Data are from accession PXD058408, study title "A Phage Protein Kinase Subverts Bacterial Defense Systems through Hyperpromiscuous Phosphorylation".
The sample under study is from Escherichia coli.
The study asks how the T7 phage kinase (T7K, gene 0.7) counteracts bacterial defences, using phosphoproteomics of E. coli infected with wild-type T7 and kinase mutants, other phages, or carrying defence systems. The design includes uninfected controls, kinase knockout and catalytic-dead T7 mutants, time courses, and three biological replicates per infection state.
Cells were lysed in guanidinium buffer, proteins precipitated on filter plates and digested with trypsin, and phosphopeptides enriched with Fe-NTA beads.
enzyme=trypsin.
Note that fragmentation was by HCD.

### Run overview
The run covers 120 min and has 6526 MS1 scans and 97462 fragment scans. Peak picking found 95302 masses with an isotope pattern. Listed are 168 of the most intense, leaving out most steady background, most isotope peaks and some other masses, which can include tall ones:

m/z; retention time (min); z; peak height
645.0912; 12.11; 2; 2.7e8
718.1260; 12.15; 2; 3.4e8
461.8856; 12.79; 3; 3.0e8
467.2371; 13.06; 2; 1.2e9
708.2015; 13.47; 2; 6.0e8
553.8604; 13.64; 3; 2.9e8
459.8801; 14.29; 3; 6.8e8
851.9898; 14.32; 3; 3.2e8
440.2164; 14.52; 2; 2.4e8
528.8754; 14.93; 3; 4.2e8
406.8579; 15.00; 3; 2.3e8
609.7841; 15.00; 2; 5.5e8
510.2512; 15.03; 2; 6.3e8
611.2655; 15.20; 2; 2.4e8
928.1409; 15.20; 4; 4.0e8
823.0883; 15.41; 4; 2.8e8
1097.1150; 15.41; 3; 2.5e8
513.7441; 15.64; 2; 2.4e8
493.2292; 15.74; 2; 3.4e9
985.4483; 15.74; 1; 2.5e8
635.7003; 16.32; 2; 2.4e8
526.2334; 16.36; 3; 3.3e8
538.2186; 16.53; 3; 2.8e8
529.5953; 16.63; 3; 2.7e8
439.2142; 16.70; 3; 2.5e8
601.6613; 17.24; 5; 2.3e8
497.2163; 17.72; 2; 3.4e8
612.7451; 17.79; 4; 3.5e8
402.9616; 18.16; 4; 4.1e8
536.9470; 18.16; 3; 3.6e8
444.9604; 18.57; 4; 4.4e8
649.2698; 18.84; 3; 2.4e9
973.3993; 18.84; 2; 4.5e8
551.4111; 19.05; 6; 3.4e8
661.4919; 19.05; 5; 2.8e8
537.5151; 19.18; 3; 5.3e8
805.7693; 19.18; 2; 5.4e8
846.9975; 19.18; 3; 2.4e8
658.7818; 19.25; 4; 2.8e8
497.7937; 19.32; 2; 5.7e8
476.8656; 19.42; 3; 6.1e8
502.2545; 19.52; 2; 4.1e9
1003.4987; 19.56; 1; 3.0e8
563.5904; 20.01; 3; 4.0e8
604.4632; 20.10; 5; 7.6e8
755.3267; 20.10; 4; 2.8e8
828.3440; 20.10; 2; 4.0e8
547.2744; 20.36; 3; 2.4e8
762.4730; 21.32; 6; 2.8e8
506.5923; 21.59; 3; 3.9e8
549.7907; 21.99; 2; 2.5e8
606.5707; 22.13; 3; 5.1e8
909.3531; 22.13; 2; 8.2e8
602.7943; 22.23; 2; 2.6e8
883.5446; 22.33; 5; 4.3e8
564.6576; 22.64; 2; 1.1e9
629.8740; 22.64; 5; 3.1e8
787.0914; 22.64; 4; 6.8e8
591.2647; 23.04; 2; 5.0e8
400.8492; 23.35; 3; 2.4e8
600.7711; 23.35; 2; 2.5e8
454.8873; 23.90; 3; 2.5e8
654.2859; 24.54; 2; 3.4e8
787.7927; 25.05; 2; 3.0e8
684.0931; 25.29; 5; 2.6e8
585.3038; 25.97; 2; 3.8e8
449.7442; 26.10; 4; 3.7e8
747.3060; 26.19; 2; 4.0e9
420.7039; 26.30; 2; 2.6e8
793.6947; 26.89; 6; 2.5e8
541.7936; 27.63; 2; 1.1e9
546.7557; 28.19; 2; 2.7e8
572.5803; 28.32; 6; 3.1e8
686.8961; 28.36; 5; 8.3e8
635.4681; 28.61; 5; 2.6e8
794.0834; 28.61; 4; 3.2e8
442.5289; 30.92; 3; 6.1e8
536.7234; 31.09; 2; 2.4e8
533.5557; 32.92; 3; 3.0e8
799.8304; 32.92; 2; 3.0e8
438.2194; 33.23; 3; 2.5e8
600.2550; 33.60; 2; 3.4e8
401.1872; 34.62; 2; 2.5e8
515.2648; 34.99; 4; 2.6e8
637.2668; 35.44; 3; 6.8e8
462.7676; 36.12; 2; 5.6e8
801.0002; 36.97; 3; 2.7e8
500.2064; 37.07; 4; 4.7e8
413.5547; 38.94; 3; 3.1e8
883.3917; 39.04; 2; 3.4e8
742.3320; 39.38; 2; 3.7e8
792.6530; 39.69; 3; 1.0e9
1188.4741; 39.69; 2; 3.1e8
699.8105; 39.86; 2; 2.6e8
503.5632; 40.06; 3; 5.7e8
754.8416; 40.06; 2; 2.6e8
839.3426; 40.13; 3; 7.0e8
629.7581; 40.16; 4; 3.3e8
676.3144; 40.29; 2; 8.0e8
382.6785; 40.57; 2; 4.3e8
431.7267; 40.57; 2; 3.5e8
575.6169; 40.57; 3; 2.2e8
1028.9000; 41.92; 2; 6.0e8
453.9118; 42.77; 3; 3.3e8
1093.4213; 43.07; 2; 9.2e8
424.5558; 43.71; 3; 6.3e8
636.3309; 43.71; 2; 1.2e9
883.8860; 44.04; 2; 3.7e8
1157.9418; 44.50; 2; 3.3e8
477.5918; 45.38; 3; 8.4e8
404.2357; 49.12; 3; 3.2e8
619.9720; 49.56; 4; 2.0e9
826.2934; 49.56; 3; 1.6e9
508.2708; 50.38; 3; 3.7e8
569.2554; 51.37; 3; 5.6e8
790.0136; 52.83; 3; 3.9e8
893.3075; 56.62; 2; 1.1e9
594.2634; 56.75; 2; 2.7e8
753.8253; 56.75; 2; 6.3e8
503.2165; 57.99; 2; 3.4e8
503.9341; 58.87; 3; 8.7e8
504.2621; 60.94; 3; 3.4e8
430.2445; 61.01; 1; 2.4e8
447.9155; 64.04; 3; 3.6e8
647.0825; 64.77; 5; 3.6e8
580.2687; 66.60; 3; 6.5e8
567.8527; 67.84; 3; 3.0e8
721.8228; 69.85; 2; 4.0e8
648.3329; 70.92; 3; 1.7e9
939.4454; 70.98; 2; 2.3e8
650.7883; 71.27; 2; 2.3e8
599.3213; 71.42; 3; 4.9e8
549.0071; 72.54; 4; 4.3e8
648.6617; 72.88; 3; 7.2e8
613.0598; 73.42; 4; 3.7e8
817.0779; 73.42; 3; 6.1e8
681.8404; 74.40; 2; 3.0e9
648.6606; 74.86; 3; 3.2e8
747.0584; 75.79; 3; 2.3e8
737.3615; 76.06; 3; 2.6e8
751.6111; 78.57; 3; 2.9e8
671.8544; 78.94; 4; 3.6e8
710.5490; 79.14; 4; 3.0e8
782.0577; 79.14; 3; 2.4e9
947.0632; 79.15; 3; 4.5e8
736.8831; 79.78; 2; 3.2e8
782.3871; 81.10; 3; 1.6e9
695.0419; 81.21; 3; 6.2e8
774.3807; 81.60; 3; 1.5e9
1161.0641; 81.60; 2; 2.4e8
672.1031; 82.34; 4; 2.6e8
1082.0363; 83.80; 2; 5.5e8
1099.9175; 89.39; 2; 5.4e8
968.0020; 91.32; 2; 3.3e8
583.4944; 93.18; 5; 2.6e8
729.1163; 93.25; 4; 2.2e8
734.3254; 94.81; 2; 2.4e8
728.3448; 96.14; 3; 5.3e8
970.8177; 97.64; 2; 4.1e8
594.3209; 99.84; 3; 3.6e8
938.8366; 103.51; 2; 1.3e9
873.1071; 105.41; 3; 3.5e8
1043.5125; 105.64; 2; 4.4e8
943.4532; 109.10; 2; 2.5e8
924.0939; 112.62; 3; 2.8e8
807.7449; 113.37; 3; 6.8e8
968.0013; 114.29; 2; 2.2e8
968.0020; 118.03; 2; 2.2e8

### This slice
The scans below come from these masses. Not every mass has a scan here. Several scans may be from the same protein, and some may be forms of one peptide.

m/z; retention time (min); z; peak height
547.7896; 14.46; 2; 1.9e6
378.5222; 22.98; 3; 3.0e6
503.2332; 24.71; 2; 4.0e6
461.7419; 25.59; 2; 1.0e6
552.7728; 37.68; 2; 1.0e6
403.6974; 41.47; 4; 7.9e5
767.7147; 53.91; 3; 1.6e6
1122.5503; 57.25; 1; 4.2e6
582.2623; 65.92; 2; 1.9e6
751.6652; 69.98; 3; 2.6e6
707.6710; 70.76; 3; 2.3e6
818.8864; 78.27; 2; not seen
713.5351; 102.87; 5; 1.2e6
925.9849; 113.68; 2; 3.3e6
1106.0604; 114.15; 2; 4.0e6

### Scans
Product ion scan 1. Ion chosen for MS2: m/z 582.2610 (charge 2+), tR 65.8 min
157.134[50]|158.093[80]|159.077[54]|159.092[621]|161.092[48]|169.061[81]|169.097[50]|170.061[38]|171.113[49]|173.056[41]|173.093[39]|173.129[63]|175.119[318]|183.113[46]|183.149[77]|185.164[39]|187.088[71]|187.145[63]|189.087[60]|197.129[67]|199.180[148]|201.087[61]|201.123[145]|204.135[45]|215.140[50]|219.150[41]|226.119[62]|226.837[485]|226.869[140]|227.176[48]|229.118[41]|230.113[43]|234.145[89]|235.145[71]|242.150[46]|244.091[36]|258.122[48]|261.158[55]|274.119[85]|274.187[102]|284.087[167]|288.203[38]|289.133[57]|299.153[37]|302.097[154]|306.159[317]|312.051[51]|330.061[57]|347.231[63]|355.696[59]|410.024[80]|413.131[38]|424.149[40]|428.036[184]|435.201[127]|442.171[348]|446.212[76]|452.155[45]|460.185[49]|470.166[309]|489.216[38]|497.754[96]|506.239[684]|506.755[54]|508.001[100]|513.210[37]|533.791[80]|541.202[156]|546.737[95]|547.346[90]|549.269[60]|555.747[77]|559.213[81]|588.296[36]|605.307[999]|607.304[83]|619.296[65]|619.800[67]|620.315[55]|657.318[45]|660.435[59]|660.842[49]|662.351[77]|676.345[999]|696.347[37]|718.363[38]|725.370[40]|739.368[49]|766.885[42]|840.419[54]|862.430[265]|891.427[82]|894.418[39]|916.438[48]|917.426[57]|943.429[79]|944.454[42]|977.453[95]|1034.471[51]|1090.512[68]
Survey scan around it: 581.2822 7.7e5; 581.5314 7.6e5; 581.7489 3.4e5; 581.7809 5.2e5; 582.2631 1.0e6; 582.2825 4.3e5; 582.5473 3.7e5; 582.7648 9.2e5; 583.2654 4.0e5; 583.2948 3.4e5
Top candidate: EGDWAVAEMR, high
Source protein: Exoribonuclease 2 (rnb, Q8X7D6)
Fragment matches: 158.093 = y_1-NH3 | 159.077 = a_2 | 159.092 = imm(W) | 169.061 = b_2-H2O | 171.113 = int AV | 173.056 = int GD | 173.093 = int AE-CO | 175.119 = y_1 | 201.087 = int AE | 242.150 = int AVA | 258.122 = int WA | 284.087 = b_3-H2O | 289.133 = y_2-NH3 | 302.097 = b_3 | 306.159 = y_2 | 435.201 = y_3 | 470.166 = b_4-H2O | 489.216 = y_4-NH3 | 506.239 = y_4 | 541.202 = b_5-H2O | 559.213 = b_5 | 605.307 = y_5 | 676.345 = y_6 | 862.430 = y_7 | 977.453 = y_8 | 1034.471 = y_9

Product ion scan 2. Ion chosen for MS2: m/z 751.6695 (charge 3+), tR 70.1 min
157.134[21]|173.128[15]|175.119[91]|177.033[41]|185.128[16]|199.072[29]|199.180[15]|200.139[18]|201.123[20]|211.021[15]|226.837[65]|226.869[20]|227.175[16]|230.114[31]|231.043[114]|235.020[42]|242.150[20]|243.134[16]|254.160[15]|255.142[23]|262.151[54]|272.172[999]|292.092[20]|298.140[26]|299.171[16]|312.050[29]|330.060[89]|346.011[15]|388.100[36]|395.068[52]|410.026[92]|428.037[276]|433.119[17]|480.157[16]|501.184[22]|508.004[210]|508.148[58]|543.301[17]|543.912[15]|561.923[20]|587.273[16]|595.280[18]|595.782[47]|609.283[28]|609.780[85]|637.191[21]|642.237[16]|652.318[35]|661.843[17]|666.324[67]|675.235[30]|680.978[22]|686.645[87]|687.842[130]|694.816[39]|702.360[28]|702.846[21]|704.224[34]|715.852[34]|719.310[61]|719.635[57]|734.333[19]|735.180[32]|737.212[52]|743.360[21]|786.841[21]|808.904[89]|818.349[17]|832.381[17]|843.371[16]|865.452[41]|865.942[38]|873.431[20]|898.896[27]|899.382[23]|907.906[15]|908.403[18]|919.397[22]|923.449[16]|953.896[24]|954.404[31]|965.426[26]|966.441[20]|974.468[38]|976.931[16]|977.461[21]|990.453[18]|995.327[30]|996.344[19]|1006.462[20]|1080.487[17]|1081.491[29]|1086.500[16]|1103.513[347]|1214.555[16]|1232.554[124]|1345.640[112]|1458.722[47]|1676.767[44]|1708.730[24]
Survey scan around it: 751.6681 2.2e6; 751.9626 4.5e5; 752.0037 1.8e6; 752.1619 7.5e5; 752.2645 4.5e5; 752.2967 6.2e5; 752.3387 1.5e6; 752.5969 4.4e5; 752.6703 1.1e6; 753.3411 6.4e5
Top candidate: C[+305.0682]DILEPGTLQGYDRDPR, low
Source protein: Glutamine synthetase (glnA, P0A9C7), if the peptide is right
Fragment matches: 175.119 = y_1 | 254.160 = y_2-H2O | 255.142 = y_2-NH3 | 272.172 = y_2 | 299.171 = int LQG | 543.301 = y_4 | 637.191 = b_3 | 687.842 = y_12^2 | 743.360 = y_13-H2O^2 | 808.904 = y_14^2 | 865.452 = y_15^2 | 1006.462 = y_8

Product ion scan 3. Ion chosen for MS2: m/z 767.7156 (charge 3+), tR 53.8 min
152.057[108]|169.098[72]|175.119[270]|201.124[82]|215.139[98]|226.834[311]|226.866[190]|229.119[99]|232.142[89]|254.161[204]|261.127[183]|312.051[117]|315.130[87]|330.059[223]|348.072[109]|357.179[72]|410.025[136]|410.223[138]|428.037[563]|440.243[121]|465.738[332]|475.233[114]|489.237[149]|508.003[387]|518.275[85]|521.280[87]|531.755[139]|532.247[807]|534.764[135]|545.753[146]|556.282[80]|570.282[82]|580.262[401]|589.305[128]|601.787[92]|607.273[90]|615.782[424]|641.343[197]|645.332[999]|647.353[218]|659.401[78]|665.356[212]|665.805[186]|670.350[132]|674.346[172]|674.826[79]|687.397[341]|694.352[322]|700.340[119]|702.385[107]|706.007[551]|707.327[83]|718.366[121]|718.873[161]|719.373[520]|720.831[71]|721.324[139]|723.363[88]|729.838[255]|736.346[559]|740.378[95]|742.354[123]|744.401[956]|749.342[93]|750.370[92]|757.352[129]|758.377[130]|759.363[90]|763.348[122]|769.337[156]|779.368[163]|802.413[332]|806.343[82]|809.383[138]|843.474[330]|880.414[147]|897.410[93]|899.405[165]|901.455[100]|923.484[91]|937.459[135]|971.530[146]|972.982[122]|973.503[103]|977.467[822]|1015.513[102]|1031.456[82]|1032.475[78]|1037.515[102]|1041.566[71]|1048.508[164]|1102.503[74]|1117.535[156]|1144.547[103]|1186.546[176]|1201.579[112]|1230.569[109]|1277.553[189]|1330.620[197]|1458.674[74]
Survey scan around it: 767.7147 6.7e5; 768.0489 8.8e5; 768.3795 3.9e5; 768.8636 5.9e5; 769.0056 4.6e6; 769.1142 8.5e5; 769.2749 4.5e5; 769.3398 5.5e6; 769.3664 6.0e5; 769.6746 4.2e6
Top candidate: LDQAGRPYNEGEQVVIGGNER, high
Source protein: Thymidine kinase (tdk, P0A3L9)
Fragment matches: 175.119 = y_1 | 201.124 = a_2 | 229.119 = b_2 | 315.130 = int DQA | 357.179 = b_3 | 475.233 = y_4 | 532.247 = y_5 | 641.343 = b_6 | 645.332 = y_6 | 665.805 = b_12^2 | 720.831 = b_13-H2O^2 | 721.324 = b_13-NH3^2 | 729.838 = b_13^2 | 744.401 = y_7 | 779.368 = b_14^2 | 843.474 = y_8 | 901.455 = b_8 | 937.459 = y_17^2 | 971.530 = y_9 | 972.982 = y_18^2 | 1015.513 = b_9 | 1144.547 = b_10 | 1201.579 = b_11 | 1330.620 = b_12 | 1458.674 = b_13

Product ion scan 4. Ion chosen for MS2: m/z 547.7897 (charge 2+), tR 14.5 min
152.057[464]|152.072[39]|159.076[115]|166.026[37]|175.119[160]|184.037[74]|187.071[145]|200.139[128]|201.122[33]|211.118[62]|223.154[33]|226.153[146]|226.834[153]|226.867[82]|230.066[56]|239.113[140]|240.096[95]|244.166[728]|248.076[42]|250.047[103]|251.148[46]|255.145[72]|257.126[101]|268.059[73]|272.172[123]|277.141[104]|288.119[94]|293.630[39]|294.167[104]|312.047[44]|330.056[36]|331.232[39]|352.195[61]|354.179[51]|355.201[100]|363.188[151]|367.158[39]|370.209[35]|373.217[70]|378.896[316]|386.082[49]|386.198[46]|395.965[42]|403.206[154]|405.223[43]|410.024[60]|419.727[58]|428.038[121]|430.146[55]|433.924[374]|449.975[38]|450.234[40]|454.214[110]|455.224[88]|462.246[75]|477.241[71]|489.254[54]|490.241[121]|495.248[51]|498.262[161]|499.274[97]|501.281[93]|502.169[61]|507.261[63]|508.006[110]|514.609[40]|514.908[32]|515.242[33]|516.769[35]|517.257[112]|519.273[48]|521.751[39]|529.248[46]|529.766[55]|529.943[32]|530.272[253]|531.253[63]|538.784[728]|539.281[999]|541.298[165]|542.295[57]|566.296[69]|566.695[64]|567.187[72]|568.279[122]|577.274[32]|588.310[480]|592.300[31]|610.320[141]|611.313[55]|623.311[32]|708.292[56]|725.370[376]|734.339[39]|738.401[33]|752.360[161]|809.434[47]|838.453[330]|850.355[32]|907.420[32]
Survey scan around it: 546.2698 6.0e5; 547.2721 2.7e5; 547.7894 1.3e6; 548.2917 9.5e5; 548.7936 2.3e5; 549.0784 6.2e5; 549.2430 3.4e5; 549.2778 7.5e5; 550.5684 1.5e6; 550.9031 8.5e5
Top candidate: QQLHSQTPR, high
Source protein: Exoribonuclease 2 (rnb, Q8X7D6)
Fragment matches: 175.119 = y_1 | 239.113 = b_2-H2O | 240.096 = b_2-NH3 | 255.145 = y_2-NH3 | 257.126 = b_2 | 272.172 = y_2 | 352.195 = b_3-H2O | 354.179 = y_6-H2O^2 | 363.188 = y_6^2 | 370.209 = b_3 | 373.217 = y_3 | 403.206 = b_7-H2O^2 | 419.727 = y_7^2 | 489.254 = b_4-H2O | 490.241 = b_4-NH3 | 501.281 = y_4 | 538.784 = prec-H2O^2 | 539.281 = prec-NH3^2 | 577.274 = b_5-NH3 | 588.310 = y_5 | 725.370 = y_6 | 838.453 = y_7

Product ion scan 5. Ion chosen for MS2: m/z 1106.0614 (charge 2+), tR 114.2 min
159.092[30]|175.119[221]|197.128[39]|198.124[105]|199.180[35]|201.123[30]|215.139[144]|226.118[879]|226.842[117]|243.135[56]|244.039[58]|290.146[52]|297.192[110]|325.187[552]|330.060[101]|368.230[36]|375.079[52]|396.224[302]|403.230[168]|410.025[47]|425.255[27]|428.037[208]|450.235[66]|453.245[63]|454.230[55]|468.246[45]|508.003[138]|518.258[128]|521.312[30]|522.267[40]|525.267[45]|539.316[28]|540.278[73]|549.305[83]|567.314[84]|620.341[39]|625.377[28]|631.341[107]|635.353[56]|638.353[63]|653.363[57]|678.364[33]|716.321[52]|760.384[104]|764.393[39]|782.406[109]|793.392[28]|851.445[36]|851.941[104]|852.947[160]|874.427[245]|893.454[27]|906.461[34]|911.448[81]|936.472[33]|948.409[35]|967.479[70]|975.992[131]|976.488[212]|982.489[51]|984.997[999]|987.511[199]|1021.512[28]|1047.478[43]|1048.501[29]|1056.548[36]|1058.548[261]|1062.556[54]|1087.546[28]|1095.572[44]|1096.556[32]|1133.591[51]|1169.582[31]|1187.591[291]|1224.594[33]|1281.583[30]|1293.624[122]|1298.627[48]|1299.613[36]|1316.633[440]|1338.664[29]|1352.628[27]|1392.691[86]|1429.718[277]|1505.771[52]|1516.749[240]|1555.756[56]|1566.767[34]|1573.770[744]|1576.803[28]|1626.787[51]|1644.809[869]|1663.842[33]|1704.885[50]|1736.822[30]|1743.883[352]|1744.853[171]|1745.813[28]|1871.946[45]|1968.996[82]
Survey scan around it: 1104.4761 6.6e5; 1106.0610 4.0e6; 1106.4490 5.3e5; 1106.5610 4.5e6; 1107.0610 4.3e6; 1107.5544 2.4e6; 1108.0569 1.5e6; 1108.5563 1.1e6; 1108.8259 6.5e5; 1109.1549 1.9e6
Top candidate: EIPQVAGSLEEALNELDLDR, high
Source protein: Glutamine synthetase (glnA, P0A9C7)
Fragment matches: 175.119 = y_1 | 198.124 = int PQ-CO | 201.123 = int SL | 215.139 = a_2 | 226.118 = int PQ | 243.135 = b_2 | 290.146 = y_2 | 325.187 = int PQV | 396.224 = int PQVA | 403.230 = y_3 | 450.235 = b_4-H2O | 453.245 = int PQVAG | 468.246 = b_4 | 518.258 = y_4 | 539.316 = a_5 | 540.278 = int PQVAGS | 549.305 = b_5-H2O | 567.314 = b_5 | 620.341 = b_6-H2O | 631.341 = y_5 | 638.353 = b_6 | 760.384 = y_6 | 764.393 = b_8-H2O | 782.406 = b_8 | 874.427 = y_7 | 936.472 = y_17^2 | 975.992 = y_18-H2O^2 | 976.488 = y_18-NH3^2 | 984.997 = y_18^2 | 987.511 = y_8 | 1058.548 = y_9 | 1169.582 = y_10-H2O | 1187.591 = y_10 | 1298.627 = y_11-H2O | 1299.613 = y_11-NH3 | 1316.633 = y_11 | 1429.718 = y_12 | 1516.749 = y_13 | 1555.756 = y_14-H2O | 1573.770 = y_14 | 1626.787 = y_15-H2O | 1644.809 = y_15 | 1743.883 = y_16 | 1871.946 = y_17 | 1968.996 = y_18
Apparently also in the isolation window: IISVNGAAAHC[+57.0215]ASVGDIVIIASFVTMPDEEAR [z=3] - 716.321 = y_6 | 948.409 = y_8 | 1047.478 = y_9 | 1281.583 = y_11

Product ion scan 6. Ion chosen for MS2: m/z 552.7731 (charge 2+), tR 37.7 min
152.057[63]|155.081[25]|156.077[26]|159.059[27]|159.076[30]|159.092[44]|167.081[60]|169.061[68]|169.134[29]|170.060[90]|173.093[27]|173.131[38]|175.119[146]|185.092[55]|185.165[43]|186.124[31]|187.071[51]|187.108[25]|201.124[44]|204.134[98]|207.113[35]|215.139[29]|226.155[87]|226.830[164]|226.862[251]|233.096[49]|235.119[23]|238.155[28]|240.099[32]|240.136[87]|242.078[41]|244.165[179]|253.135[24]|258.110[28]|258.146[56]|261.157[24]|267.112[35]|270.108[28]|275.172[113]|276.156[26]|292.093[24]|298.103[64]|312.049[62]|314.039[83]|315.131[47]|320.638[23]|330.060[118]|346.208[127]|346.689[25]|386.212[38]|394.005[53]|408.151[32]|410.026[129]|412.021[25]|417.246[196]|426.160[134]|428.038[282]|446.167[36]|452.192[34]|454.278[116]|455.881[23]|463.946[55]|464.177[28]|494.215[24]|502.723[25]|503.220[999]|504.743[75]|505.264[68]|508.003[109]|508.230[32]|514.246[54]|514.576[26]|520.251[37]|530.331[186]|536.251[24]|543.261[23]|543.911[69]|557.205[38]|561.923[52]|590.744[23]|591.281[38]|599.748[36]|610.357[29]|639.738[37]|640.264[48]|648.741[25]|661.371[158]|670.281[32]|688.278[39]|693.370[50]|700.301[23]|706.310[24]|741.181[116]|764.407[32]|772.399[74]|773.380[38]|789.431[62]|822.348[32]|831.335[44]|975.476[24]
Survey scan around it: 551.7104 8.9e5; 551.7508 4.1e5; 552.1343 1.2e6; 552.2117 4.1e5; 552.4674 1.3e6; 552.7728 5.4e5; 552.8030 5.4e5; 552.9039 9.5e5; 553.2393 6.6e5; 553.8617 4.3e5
Top candidate: EGEQMLAAAGK, high
Source protein: Ribosomal RNA large subunit methyltransferase H (rlmH, P0A8J0)
Fragment matches: 159.076 = a_2 | 169.061 = b_2-H2O | 186.124 = y_2-H2O | 187.071 = b_2 | 187.108 = y_2-NH3 | 204.134 = y_2 | 258.146 = y_3-NH3 | 275.172 = y_3 | 298.103 = b_3-H2O | 315.131 = int GEQ | 346.208 = y_4 | 417.246 = y_5 | 426.160 = b_4-H2O | 530.331 = y_6 | 557.205 = b_5-H2O | 661.371 = y_7 | 670.281 = b_6-H2O | 772.399 = y_8-NH3 | 789.431 = y_8

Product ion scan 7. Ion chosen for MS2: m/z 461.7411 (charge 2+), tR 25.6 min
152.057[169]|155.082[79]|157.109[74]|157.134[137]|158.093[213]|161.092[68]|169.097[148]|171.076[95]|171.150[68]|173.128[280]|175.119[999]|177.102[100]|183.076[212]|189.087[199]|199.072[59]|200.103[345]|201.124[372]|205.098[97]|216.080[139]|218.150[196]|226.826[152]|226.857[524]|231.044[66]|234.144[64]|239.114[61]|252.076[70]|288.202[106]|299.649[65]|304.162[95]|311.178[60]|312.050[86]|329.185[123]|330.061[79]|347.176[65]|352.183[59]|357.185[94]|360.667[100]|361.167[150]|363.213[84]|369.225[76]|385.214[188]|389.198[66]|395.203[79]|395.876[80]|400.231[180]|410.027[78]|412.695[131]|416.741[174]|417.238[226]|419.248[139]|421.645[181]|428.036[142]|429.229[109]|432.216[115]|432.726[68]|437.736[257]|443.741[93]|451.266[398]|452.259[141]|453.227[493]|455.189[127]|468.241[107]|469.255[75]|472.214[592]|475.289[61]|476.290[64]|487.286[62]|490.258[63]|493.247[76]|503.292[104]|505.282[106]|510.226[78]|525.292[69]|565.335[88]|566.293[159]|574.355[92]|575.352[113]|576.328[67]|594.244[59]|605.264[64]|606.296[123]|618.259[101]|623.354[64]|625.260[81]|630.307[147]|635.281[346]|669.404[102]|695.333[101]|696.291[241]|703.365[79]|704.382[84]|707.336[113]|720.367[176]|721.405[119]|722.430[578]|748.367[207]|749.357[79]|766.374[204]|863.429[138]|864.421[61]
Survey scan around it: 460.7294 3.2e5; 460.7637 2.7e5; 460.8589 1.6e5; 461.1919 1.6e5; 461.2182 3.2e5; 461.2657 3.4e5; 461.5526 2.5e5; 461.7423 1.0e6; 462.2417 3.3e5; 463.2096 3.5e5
Top candidate: RAEDYLR, high
Source protein: Glutamine synthetase (glnA, P0A9C7)
Fragment matches: 157.109 = y_1-H2O | 158.093 = y_1-NH3 | 175.119 = y_1 | 288.202 = y_2 | 357.185 = b_3 | 451.266 = y_3 | 453.227 = prec-NH3^2 | 455.189 = b_4-NH3 | 472.214 = b_4 | 566.293 = y_4 | 618.259 = b_5-NH3 | 635.281 = b_5 | 695.333 = y_5 | 720.367 = a_6 | 748.367 = b_6 | 749.357 = y_6-NH3 | 766.374 = y_6

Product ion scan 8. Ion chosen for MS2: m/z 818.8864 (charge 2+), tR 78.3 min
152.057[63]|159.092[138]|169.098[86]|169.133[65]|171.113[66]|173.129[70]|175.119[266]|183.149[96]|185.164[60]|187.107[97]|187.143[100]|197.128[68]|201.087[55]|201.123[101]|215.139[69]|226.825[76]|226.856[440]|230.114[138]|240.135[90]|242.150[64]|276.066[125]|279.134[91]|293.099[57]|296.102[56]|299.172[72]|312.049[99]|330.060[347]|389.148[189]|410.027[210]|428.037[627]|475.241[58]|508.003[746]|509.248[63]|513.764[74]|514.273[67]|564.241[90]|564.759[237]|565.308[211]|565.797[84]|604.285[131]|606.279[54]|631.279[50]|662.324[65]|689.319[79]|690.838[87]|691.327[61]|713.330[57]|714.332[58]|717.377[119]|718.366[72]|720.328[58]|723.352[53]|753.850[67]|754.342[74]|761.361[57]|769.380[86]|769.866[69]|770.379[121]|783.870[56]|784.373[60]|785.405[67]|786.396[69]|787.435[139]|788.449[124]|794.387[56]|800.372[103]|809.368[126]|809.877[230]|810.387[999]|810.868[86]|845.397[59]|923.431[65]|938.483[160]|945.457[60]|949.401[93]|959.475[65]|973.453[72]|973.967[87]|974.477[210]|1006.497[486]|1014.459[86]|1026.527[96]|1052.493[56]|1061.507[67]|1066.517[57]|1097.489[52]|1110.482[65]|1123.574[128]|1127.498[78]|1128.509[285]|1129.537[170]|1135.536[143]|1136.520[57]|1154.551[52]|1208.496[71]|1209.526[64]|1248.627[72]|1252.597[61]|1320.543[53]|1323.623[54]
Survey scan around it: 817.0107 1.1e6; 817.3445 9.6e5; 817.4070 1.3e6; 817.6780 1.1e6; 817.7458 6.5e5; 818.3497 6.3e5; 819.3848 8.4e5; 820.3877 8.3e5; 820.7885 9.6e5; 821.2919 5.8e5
Top candidate: C[+57.0215]DILEPGTLQGYDR, fairly high
Source protein: Glutamine synthetase (glnA, P0A9C7)
Fragment matches: 175.119 = y_1 | 276.066 = b_2 | 299.172 = int LQG | 389.148 = b_3 | 631.279 = b_5 | 809.877 = prec-H2O^2 | 1006.497 = y_9 | 1135.536 = y_10 | 1248.627 = y_11

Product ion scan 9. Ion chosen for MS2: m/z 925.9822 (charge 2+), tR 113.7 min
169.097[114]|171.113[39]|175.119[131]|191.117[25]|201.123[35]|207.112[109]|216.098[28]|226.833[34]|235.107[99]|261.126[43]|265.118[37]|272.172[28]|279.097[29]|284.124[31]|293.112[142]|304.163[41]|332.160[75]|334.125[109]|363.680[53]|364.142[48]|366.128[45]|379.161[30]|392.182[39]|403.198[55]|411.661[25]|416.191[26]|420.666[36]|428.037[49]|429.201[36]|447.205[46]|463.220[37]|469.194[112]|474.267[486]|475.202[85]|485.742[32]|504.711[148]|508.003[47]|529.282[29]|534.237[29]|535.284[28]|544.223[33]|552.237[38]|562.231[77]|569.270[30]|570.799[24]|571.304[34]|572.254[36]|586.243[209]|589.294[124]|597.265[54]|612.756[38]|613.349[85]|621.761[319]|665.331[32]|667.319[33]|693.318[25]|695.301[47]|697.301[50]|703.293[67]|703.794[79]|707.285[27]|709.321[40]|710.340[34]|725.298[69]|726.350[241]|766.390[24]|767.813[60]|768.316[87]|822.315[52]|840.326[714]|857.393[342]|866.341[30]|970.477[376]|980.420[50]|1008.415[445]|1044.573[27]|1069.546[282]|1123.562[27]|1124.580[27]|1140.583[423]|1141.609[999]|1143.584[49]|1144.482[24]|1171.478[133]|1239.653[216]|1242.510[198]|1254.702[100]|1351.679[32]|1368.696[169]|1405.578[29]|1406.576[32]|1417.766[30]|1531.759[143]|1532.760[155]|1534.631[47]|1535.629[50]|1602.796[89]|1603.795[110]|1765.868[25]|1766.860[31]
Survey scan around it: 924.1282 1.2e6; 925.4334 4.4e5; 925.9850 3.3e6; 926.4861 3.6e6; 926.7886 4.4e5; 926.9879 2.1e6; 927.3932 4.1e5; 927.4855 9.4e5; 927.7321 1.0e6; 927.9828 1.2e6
Top candidate: AFTNYLPGFNIPMLPR, fairly high
Source protein: Exoribonuclease 2 (rnb, Q8X7D6)
Fragment matches: 175.119 = y_1 | 191.117 = a_2 | 272.172 = y_2 | 416.191 = b_4-H2O | 569.270 = a_5 | 597.265 = b_5 | 613.349 = y_5 | 693.318 = b_6-NH3 | 1044.573 = y_9 | 1124.580 = y_10-NH3 | 1141.609 = y_10 | 1254.702 = y_11 | 1417.766 = y_12

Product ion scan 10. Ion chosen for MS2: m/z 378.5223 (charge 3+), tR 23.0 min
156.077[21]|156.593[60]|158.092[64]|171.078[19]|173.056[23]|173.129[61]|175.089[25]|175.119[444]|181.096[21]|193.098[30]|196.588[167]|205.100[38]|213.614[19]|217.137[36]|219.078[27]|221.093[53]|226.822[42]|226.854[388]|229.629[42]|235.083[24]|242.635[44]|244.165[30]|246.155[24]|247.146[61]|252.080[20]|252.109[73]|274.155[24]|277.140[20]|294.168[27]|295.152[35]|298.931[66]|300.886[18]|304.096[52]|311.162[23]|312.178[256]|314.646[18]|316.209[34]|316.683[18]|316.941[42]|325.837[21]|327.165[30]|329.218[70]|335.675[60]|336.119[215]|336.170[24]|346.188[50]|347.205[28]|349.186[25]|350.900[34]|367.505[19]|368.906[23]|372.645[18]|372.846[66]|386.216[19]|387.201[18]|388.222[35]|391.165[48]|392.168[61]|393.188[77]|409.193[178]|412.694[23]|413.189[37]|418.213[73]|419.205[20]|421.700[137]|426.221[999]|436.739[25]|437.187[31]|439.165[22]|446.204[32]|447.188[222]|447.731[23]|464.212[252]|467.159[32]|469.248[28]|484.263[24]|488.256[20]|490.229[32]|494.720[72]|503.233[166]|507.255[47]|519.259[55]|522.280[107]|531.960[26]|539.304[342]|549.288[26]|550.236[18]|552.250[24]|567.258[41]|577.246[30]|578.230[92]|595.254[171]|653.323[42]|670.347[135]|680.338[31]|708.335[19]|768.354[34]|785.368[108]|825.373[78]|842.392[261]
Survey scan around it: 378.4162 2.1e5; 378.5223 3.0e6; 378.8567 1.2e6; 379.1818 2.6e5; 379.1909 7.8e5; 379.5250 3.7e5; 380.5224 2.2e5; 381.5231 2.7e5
Top candidate: KYGDMINHR, high
Source protein: Exoribonuclease 2 (rnb, Q8X7D6)
Fragment matches: 156.593 = y_2^2 | 158.092 = y_1-NH3 | 173.056 = int GD | 175.119 = y_1 | 193.098 = int YG-CO | 205.100 = y_3-NH3^2 | 213.614 = y_3^2 | 221.093 = int YG | 252.109 = int NH | 274.155 = b_2-H2O | 294.168 = y_2-H2O | 295.152 = y_2-NH3 | 304.096 = int GDM | 312.178 = y_2 | 327.165 = y_5-NH3^2 | 335.675 = y_5^2 | 336.119 = int YGD | 349.186 = b_3 | 372.846 = prec-NH3^3 | 393.188 = y_6^2 | 409.193 = y_3-NH3 | 412.694 = y_7-H2O^2 | 413.189 = y_7-NH3^2 | 421.700 = y_7^2 | 426.221 = y_3 | 446.204 = b_4-H2O | 447.188 = b_4-NH3 | 464.212 = b_4 | 467.159 = int YGDM | 494.720 = y_8-NH3^2 | 503.233 = y_8^2 | 522.280 = y_4-NH3 | 539.304 = y_4 | 567.258 = a_5 | 577.246 = b_5-H2O | 578.230 = b_5-NH3 | 595.254 = b_5 | 653.323 = y_5-NH3 | 670.347 = y_5 | 680.338 = a_6 | 708.335 = b_6 | 785.368 = y_6 | 825.373 = y_7-NH3 | 842.392 = y_7

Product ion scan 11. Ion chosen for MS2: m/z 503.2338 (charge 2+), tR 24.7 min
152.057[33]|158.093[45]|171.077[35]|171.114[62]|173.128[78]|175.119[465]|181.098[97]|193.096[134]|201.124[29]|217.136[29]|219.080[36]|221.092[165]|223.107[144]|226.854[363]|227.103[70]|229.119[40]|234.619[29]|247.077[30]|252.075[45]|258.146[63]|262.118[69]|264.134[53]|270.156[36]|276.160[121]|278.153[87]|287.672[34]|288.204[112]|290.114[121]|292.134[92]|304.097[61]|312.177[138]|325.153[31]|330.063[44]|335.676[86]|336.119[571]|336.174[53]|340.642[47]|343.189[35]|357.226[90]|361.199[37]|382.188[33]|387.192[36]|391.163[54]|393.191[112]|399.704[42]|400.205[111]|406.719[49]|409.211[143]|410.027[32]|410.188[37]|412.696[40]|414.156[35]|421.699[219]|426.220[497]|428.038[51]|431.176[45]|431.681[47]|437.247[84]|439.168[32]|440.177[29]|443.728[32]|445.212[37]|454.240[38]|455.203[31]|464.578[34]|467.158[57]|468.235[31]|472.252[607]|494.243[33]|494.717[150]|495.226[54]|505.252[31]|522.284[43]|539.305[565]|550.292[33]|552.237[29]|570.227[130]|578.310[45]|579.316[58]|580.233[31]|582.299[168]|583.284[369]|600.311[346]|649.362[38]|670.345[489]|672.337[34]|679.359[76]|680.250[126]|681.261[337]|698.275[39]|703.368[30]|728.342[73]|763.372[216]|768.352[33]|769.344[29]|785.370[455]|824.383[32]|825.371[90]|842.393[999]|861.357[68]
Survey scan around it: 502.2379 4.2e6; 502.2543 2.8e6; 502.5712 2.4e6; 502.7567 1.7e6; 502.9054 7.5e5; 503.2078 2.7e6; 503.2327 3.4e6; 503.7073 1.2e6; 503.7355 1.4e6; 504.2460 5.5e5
Against scan 10, the neutral mass is about 128.09 Da lighter. The peaks in common include that scan's y_3, y_4, y_5, y_5^2, y_6, y_6^2, y_7 and y_7^2. Shifted by that mass: scan 10's b_3 to 221.092 (b_2 here), b_4 to 336.119 (b_3 here), b_5 to 467.158 (b_4 here).
Top candidate: YGDMINHR, high
Source protein: Exoribonuclease 2 (rnb, Q8X7D6)
Fragment matches: 158.093 = y_1-NH3 | 175.119 = y_1 | 193.096 = a_2 | 219.080 = int DM-CO | 221.092 = b_2 | 247.077 = int DM | 270.156 = y_4^2 | 304.097 = int GDM | 312.177 = y_2 | 335.676 = y_5^2 | 336.119 = b_3 | 393.191 = y_6^2 | 412.696 = y_7-H2O^2 | 421.699 = y_7^2 | 426.220 = y_3 | 467.158 = b_4 | 494.717 = prec-NH3^2 | 539.305 = y_4 | 670.345 = y_5 | 768.352 = y_6-NH3 | 785.370 = y_6 | 824.383 = y_7-H2O | 825.371 = y_7-NH3 | 842.393 = y_7

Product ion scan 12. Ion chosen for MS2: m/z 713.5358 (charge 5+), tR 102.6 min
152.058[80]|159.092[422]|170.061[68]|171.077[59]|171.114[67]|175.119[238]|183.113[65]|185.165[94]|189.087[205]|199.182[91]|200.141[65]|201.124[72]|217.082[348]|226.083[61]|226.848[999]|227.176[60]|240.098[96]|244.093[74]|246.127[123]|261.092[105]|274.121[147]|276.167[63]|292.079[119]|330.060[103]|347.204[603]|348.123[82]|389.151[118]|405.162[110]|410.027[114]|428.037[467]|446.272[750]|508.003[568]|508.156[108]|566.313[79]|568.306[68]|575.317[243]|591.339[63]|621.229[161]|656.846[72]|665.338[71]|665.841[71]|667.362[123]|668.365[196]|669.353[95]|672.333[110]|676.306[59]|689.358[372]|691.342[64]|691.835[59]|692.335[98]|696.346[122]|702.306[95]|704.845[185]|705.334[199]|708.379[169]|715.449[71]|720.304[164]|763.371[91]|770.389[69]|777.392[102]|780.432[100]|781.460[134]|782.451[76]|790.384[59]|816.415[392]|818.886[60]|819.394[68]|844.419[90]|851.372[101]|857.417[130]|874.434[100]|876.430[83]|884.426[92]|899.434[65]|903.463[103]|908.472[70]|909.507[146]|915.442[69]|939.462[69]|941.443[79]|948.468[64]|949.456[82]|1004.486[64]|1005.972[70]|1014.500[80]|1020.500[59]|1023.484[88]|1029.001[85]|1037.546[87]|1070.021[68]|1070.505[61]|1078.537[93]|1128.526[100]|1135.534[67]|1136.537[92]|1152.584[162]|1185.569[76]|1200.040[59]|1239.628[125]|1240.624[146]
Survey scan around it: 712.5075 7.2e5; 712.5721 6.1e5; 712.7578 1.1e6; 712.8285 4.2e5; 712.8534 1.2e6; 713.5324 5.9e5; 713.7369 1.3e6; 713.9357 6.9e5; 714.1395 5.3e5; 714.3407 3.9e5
Top candidate: SEMC[+57.0215]LVMEQMGLVVEAHHHEVATAGQNEVATR, fairly high
Source protein: Glutamine synthetase (glnA, P0A9C7)
Fragment matches: 175.119 = y_1 | 189.087 = a_2 | 217.082 = b_2 | 276.167 = y_2 | 347.204 = y_3 | 348.123 = b_3 | 389.151 = int MEQ | 405.162 = int MC[+57.0215]L | 446.272 = y_4 | 508.156 = b_4 | 575.317 = y_5 | 672.333 = y_6-NH3 | 689.358 = y_6 | 720.304 = b_6 | 857.417 = y_8-NH3 | 874.434 = y_8

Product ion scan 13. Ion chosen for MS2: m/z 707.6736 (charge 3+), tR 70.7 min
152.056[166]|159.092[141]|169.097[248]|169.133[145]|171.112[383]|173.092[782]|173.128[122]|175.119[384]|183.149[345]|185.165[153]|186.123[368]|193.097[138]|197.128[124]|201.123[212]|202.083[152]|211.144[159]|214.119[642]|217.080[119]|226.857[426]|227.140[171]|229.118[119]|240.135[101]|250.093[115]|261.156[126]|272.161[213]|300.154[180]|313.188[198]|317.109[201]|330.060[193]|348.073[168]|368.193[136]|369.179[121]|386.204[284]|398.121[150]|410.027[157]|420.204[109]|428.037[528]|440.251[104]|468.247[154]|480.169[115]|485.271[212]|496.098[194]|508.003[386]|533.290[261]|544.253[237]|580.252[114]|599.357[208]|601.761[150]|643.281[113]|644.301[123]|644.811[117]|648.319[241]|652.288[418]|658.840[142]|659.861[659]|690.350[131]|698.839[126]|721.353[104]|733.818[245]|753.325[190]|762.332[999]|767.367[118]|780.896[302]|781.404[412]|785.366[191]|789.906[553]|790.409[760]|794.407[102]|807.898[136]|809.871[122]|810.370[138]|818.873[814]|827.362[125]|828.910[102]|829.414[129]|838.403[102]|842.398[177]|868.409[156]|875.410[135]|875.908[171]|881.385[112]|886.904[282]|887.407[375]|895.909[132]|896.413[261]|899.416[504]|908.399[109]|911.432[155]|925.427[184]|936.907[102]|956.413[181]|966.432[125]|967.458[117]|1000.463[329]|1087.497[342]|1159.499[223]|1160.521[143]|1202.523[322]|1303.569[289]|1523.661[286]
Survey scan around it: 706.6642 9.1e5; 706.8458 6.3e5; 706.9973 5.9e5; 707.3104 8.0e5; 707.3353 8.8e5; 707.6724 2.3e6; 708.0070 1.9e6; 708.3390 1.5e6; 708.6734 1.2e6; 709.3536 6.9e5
Top candidate: TAVNVIGYTDSTGGHDLNMR, high
Source protein: Probable lipoprotein YiaD (yiaD, P37665)
Fragment matches: 173.092 = b_2 | 175.119 = y_1 | 272.161 = b_3 | 313.188 = int VNV | 368.193 = b_4-H2O | 369.179 = b_4-NH3 | 386.204 = b_4 | 420.204 = y_3 | 468.247 = b_5-NH3 | 485.271 = b_5 | 533.290 = y_4 | 544.253 = y_10^2 | 601.761 = y_11^2 | 643.281 = y_12-H2O^2 | 648.319 = y_5 | 652.288 = y_12^2 | 733.818 = y_13^2 | 753.325 = y_14-H2O^2 | 762.332 = y_14^2 | 767.367 = y_6-H2O | 785.366 = y_6 | 809.871 = y_15-H2O^2 | 810.370 = y_15-H2O^2 isotope | 818.873 = y_15^2 | 842.398 = y_7 | 868.409 = y_16^2 | 899.416 = y_8 | 925.427 = y_17^2 | 1000.463 = y_9 | 1087.497 = y_10 | 1202.523 = y_11 | 1303.569 = y_12 | 1523.661 = y_14

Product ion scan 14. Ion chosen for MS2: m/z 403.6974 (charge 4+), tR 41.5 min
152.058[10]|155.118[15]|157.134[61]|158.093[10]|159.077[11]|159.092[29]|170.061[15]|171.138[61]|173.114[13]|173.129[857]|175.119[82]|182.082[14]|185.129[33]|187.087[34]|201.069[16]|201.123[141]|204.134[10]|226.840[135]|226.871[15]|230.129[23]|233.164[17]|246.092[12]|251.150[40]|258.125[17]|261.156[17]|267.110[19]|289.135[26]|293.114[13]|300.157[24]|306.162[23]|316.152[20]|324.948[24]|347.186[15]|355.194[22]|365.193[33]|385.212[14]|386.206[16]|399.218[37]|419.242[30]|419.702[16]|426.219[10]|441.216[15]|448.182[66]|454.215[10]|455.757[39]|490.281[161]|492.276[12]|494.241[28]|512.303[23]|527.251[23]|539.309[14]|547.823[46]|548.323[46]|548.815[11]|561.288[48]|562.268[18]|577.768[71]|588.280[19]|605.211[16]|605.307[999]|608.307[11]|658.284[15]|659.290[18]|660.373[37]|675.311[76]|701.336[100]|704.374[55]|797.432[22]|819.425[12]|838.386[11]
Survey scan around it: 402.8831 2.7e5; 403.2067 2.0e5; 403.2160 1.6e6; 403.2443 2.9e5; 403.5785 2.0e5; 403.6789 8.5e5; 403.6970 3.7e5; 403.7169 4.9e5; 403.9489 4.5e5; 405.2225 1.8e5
Top candidate: AWSITTNHPYHRE, fairly high
Source protein: Ribosomal RNA large subunit methyltransferase H (rlmH, P0A8J0)
Fragment matches: 159.092 = imm(W) | 230.129 = a_2 | 258.125 = b_2 | 419.702 = y_6^2 | 441.216 = y_3 | 527.251 = y_8^2 | 577.768 = y_9^2 | 701.336 = y_5 | 838.386 = y_6
Apparently also in the isolation window: TVDALMR [z=2] - 175.119 = y_1 | 201.123 = b_2 | 306.162 = y_2 | 316.152 = b_3 | 419.242 = y_3 | 490.281 = y_4 | 605.307 = y_5 | 704.374 = y_6

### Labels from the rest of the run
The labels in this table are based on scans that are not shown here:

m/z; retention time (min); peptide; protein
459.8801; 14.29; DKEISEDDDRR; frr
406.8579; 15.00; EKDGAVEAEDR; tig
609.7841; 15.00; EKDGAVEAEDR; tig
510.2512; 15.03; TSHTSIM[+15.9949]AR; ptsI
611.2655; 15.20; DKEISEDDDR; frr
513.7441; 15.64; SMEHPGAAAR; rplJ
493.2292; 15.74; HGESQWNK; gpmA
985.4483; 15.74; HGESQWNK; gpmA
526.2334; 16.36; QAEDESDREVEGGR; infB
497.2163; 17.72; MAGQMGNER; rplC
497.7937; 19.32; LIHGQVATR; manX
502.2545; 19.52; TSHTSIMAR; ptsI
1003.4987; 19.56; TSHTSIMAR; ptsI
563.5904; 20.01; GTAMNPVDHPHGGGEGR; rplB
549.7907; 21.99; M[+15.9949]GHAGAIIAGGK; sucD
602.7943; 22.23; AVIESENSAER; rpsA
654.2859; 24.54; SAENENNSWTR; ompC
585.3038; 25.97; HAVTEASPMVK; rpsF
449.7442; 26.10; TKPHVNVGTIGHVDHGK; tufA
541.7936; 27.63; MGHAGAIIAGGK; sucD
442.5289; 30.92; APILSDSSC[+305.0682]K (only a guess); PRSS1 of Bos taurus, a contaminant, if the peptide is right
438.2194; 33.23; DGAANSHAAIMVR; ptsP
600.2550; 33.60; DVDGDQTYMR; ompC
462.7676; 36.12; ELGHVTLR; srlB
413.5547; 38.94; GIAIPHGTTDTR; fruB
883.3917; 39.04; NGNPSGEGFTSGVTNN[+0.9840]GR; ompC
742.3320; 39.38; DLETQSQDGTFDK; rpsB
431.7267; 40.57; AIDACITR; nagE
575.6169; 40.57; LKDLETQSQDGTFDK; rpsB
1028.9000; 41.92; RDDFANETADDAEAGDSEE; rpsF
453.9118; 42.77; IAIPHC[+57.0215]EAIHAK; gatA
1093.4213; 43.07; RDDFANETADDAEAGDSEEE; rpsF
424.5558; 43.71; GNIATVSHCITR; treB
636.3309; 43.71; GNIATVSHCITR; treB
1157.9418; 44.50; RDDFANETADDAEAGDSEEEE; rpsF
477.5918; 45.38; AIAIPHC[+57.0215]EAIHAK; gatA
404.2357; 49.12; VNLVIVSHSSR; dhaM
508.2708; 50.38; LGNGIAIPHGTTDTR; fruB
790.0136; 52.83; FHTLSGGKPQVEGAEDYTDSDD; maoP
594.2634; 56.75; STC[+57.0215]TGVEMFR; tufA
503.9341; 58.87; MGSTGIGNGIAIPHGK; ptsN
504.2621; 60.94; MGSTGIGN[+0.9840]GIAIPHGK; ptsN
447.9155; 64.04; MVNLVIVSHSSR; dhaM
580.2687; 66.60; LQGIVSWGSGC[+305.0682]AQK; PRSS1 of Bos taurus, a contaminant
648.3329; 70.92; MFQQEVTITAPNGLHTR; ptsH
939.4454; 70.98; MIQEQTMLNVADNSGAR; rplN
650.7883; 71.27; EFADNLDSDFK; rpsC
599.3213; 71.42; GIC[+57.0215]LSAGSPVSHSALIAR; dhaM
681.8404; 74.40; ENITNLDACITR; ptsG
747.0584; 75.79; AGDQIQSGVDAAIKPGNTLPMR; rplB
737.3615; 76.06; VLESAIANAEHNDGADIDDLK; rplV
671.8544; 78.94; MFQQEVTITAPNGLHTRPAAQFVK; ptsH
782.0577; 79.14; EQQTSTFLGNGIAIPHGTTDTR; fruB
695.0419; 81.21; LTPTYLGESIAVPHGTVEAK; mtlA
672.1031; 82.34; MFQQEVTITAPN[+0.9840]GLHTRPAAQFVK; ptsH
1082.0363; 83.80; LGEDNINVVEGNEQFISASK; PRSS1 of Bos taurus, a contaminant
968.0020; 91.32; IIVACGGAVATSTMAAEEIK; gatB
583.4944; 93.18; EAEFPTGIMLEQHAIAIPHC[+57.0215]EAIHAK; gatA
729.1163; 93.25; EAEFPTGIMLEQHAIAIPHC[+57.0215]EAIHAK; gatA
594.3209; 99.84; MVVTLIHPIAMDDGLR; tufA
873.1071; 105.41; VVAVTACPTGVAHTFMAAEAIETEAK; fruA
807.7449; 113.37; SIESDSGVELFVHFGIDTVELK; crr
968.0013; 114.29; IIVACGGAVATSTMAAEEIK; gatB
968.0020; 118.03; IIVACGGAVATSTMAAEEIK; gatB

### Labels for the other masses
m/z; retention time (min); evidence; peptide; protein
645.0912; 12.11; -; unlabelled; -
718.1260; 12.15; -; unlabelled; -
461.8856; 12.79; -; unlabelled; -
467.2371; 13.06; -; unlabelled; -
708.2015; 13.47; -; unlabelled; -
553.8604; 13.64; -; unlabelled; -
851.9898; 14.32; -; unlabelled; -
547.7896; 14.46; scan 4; QQLHSQTPR; rnb
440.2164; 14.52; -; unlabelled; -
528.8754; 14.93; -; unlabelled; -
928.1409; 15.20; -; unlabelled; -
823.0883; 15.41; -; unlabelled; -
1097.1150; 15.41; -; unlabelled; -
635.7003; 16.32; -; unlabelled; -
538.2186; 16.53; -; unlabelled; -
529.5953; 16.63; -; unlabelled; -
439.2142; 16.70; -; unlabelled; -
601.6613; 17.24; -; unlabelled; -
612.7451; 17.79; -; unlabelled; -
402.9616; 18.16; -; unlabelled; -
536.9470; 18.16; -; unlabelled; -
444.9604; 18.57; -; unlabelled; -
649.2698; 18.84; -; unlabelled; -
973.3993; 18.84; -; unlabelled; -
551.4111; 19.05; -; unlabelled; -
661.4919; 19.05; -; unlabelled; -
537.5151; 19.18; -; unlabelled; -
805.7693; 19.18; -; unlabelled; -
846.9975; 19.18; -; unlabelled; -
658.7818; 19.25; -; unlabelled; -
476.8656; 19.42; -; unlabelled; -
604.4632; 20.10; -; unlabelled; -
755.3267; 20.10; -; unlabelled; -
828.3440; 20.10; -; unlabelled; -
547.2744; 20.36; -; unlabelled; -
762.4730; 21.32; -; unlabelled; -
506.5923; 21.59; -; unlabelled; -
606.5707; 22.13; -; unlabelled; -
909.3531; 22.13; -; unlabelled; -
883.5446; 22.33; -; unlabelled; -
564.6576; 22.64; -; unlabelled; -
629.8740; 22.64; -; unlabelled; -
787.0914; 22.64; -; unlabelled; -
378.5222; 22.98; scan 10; KYGDMINHR; rnb
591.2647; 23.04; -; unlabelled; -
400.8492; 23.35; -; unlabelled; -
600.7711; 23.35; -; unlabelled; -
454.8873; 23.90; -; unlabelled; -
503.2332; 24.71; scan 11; YGDMINHR; rnb
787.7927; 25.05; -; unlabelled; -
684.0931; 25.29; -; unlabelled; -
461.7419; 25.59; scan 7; RAEDYLR; glnA
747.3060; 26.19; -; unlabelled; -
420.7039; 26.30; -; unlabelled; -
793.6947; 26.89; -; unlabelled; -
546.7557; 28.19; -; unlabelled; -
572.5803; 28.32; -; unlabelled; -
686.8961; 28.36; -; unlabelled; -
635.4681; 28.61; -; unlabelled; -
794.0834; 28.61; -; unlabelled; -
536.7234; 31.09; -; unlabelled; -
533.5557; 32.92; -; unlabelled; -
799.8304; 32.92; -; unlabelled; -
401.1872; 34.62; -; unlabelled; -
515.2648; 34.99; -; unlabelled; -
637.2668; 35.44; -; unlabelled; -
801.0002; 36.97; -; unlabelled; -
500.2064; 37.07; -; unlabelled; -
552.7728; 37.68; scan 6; EGEQMLAAAGK; rlmH
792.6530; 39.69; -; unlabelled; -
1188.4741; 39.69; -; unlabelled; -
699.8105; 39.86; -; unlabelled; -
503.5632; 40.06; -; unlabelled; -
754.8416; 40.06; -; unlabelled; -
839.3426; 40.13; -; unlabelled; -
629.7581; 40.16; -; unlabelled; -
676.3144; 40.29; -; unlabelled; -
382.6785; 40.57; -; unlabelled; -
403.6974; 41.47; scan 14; AWSITTNHPYHRE; rlmH
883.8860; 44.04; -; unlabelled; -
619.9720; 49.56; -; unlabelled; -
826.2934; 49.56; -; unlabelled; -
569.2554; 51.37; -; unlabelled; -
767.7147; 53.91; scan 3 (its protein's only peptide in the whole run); LDQAGRPYNEGEQVVIGGNER; tdk (rests on one peptide)
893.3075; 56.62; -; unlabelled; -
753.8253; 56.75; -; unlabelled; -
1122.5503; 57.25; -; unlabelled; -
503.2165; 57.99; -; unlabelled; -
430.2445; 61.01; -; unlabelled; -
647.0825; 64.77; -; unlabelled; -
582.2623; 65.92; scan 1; EGDWAVAEMR; rnb
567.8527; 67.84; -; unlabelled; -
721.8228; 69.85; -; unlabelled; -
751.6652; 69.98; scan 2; C[+305.0682]DILEPGTLQGYDRDPR (only a guess); glnA, if the peptide is right
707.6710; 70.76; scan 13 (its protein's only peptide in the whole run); TAVNVIGYTDSTGGHDLNMR; yiaD (rests on one peptide)
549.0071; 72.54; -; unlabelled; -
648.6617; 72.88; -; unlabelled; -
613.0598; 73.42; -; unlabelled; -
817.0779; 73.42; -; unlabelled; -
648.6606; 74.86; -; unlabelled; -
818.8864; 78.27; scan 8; C[+57.0215]DILEPGTLQGYDR; glnA
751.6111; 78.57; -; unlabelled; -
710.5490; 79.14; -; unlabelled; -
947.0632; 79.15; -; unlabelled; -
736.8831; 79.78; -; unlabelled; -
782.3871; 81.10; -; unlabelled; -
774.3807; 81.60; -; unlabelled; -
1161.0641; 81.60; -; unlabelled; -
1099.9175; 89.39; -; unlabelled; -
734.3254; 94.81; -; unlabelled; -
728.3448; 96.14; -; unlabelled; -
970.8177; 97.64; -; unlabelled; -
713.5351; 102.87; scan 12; SEMC[+57.0215]LVMEQMGLVVEAHHHEVATAGQNEVATR; glnA
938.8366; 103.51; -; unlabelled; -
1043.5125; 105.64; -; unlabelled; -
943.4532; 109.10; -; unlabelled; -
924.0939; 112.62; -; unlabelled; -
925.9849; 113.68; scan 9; AFTNYLPGFNIPMLPR; rnb
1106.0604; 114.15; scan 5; EIPQVAGSLEEALNELDLDR; glnA

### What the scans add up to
- Scans 1, 4, 9, 10 and 11: 5 peptides of Exoribonuclease 2 (rnb, Q8X7D6). These scans cover residues 13-21, 124-133, 249-264 and 501-509 of its 644 residues.
- Scans 5, 7, 8 and 12: 4 peptides of Glutamine synthetase (glnA, P0A9C7). These scans cover residues 90-103, 111-117, 194-225 and 407-426 of its 469 residues. Scan 2 may belong here too.
- Scans 6 and 14: 2 peptides of Ribosomal RNA large subunit methyltransferase H (rlmH, P0A8J0). These scans cover residues 56-66 and 143-155 of its 155 residues.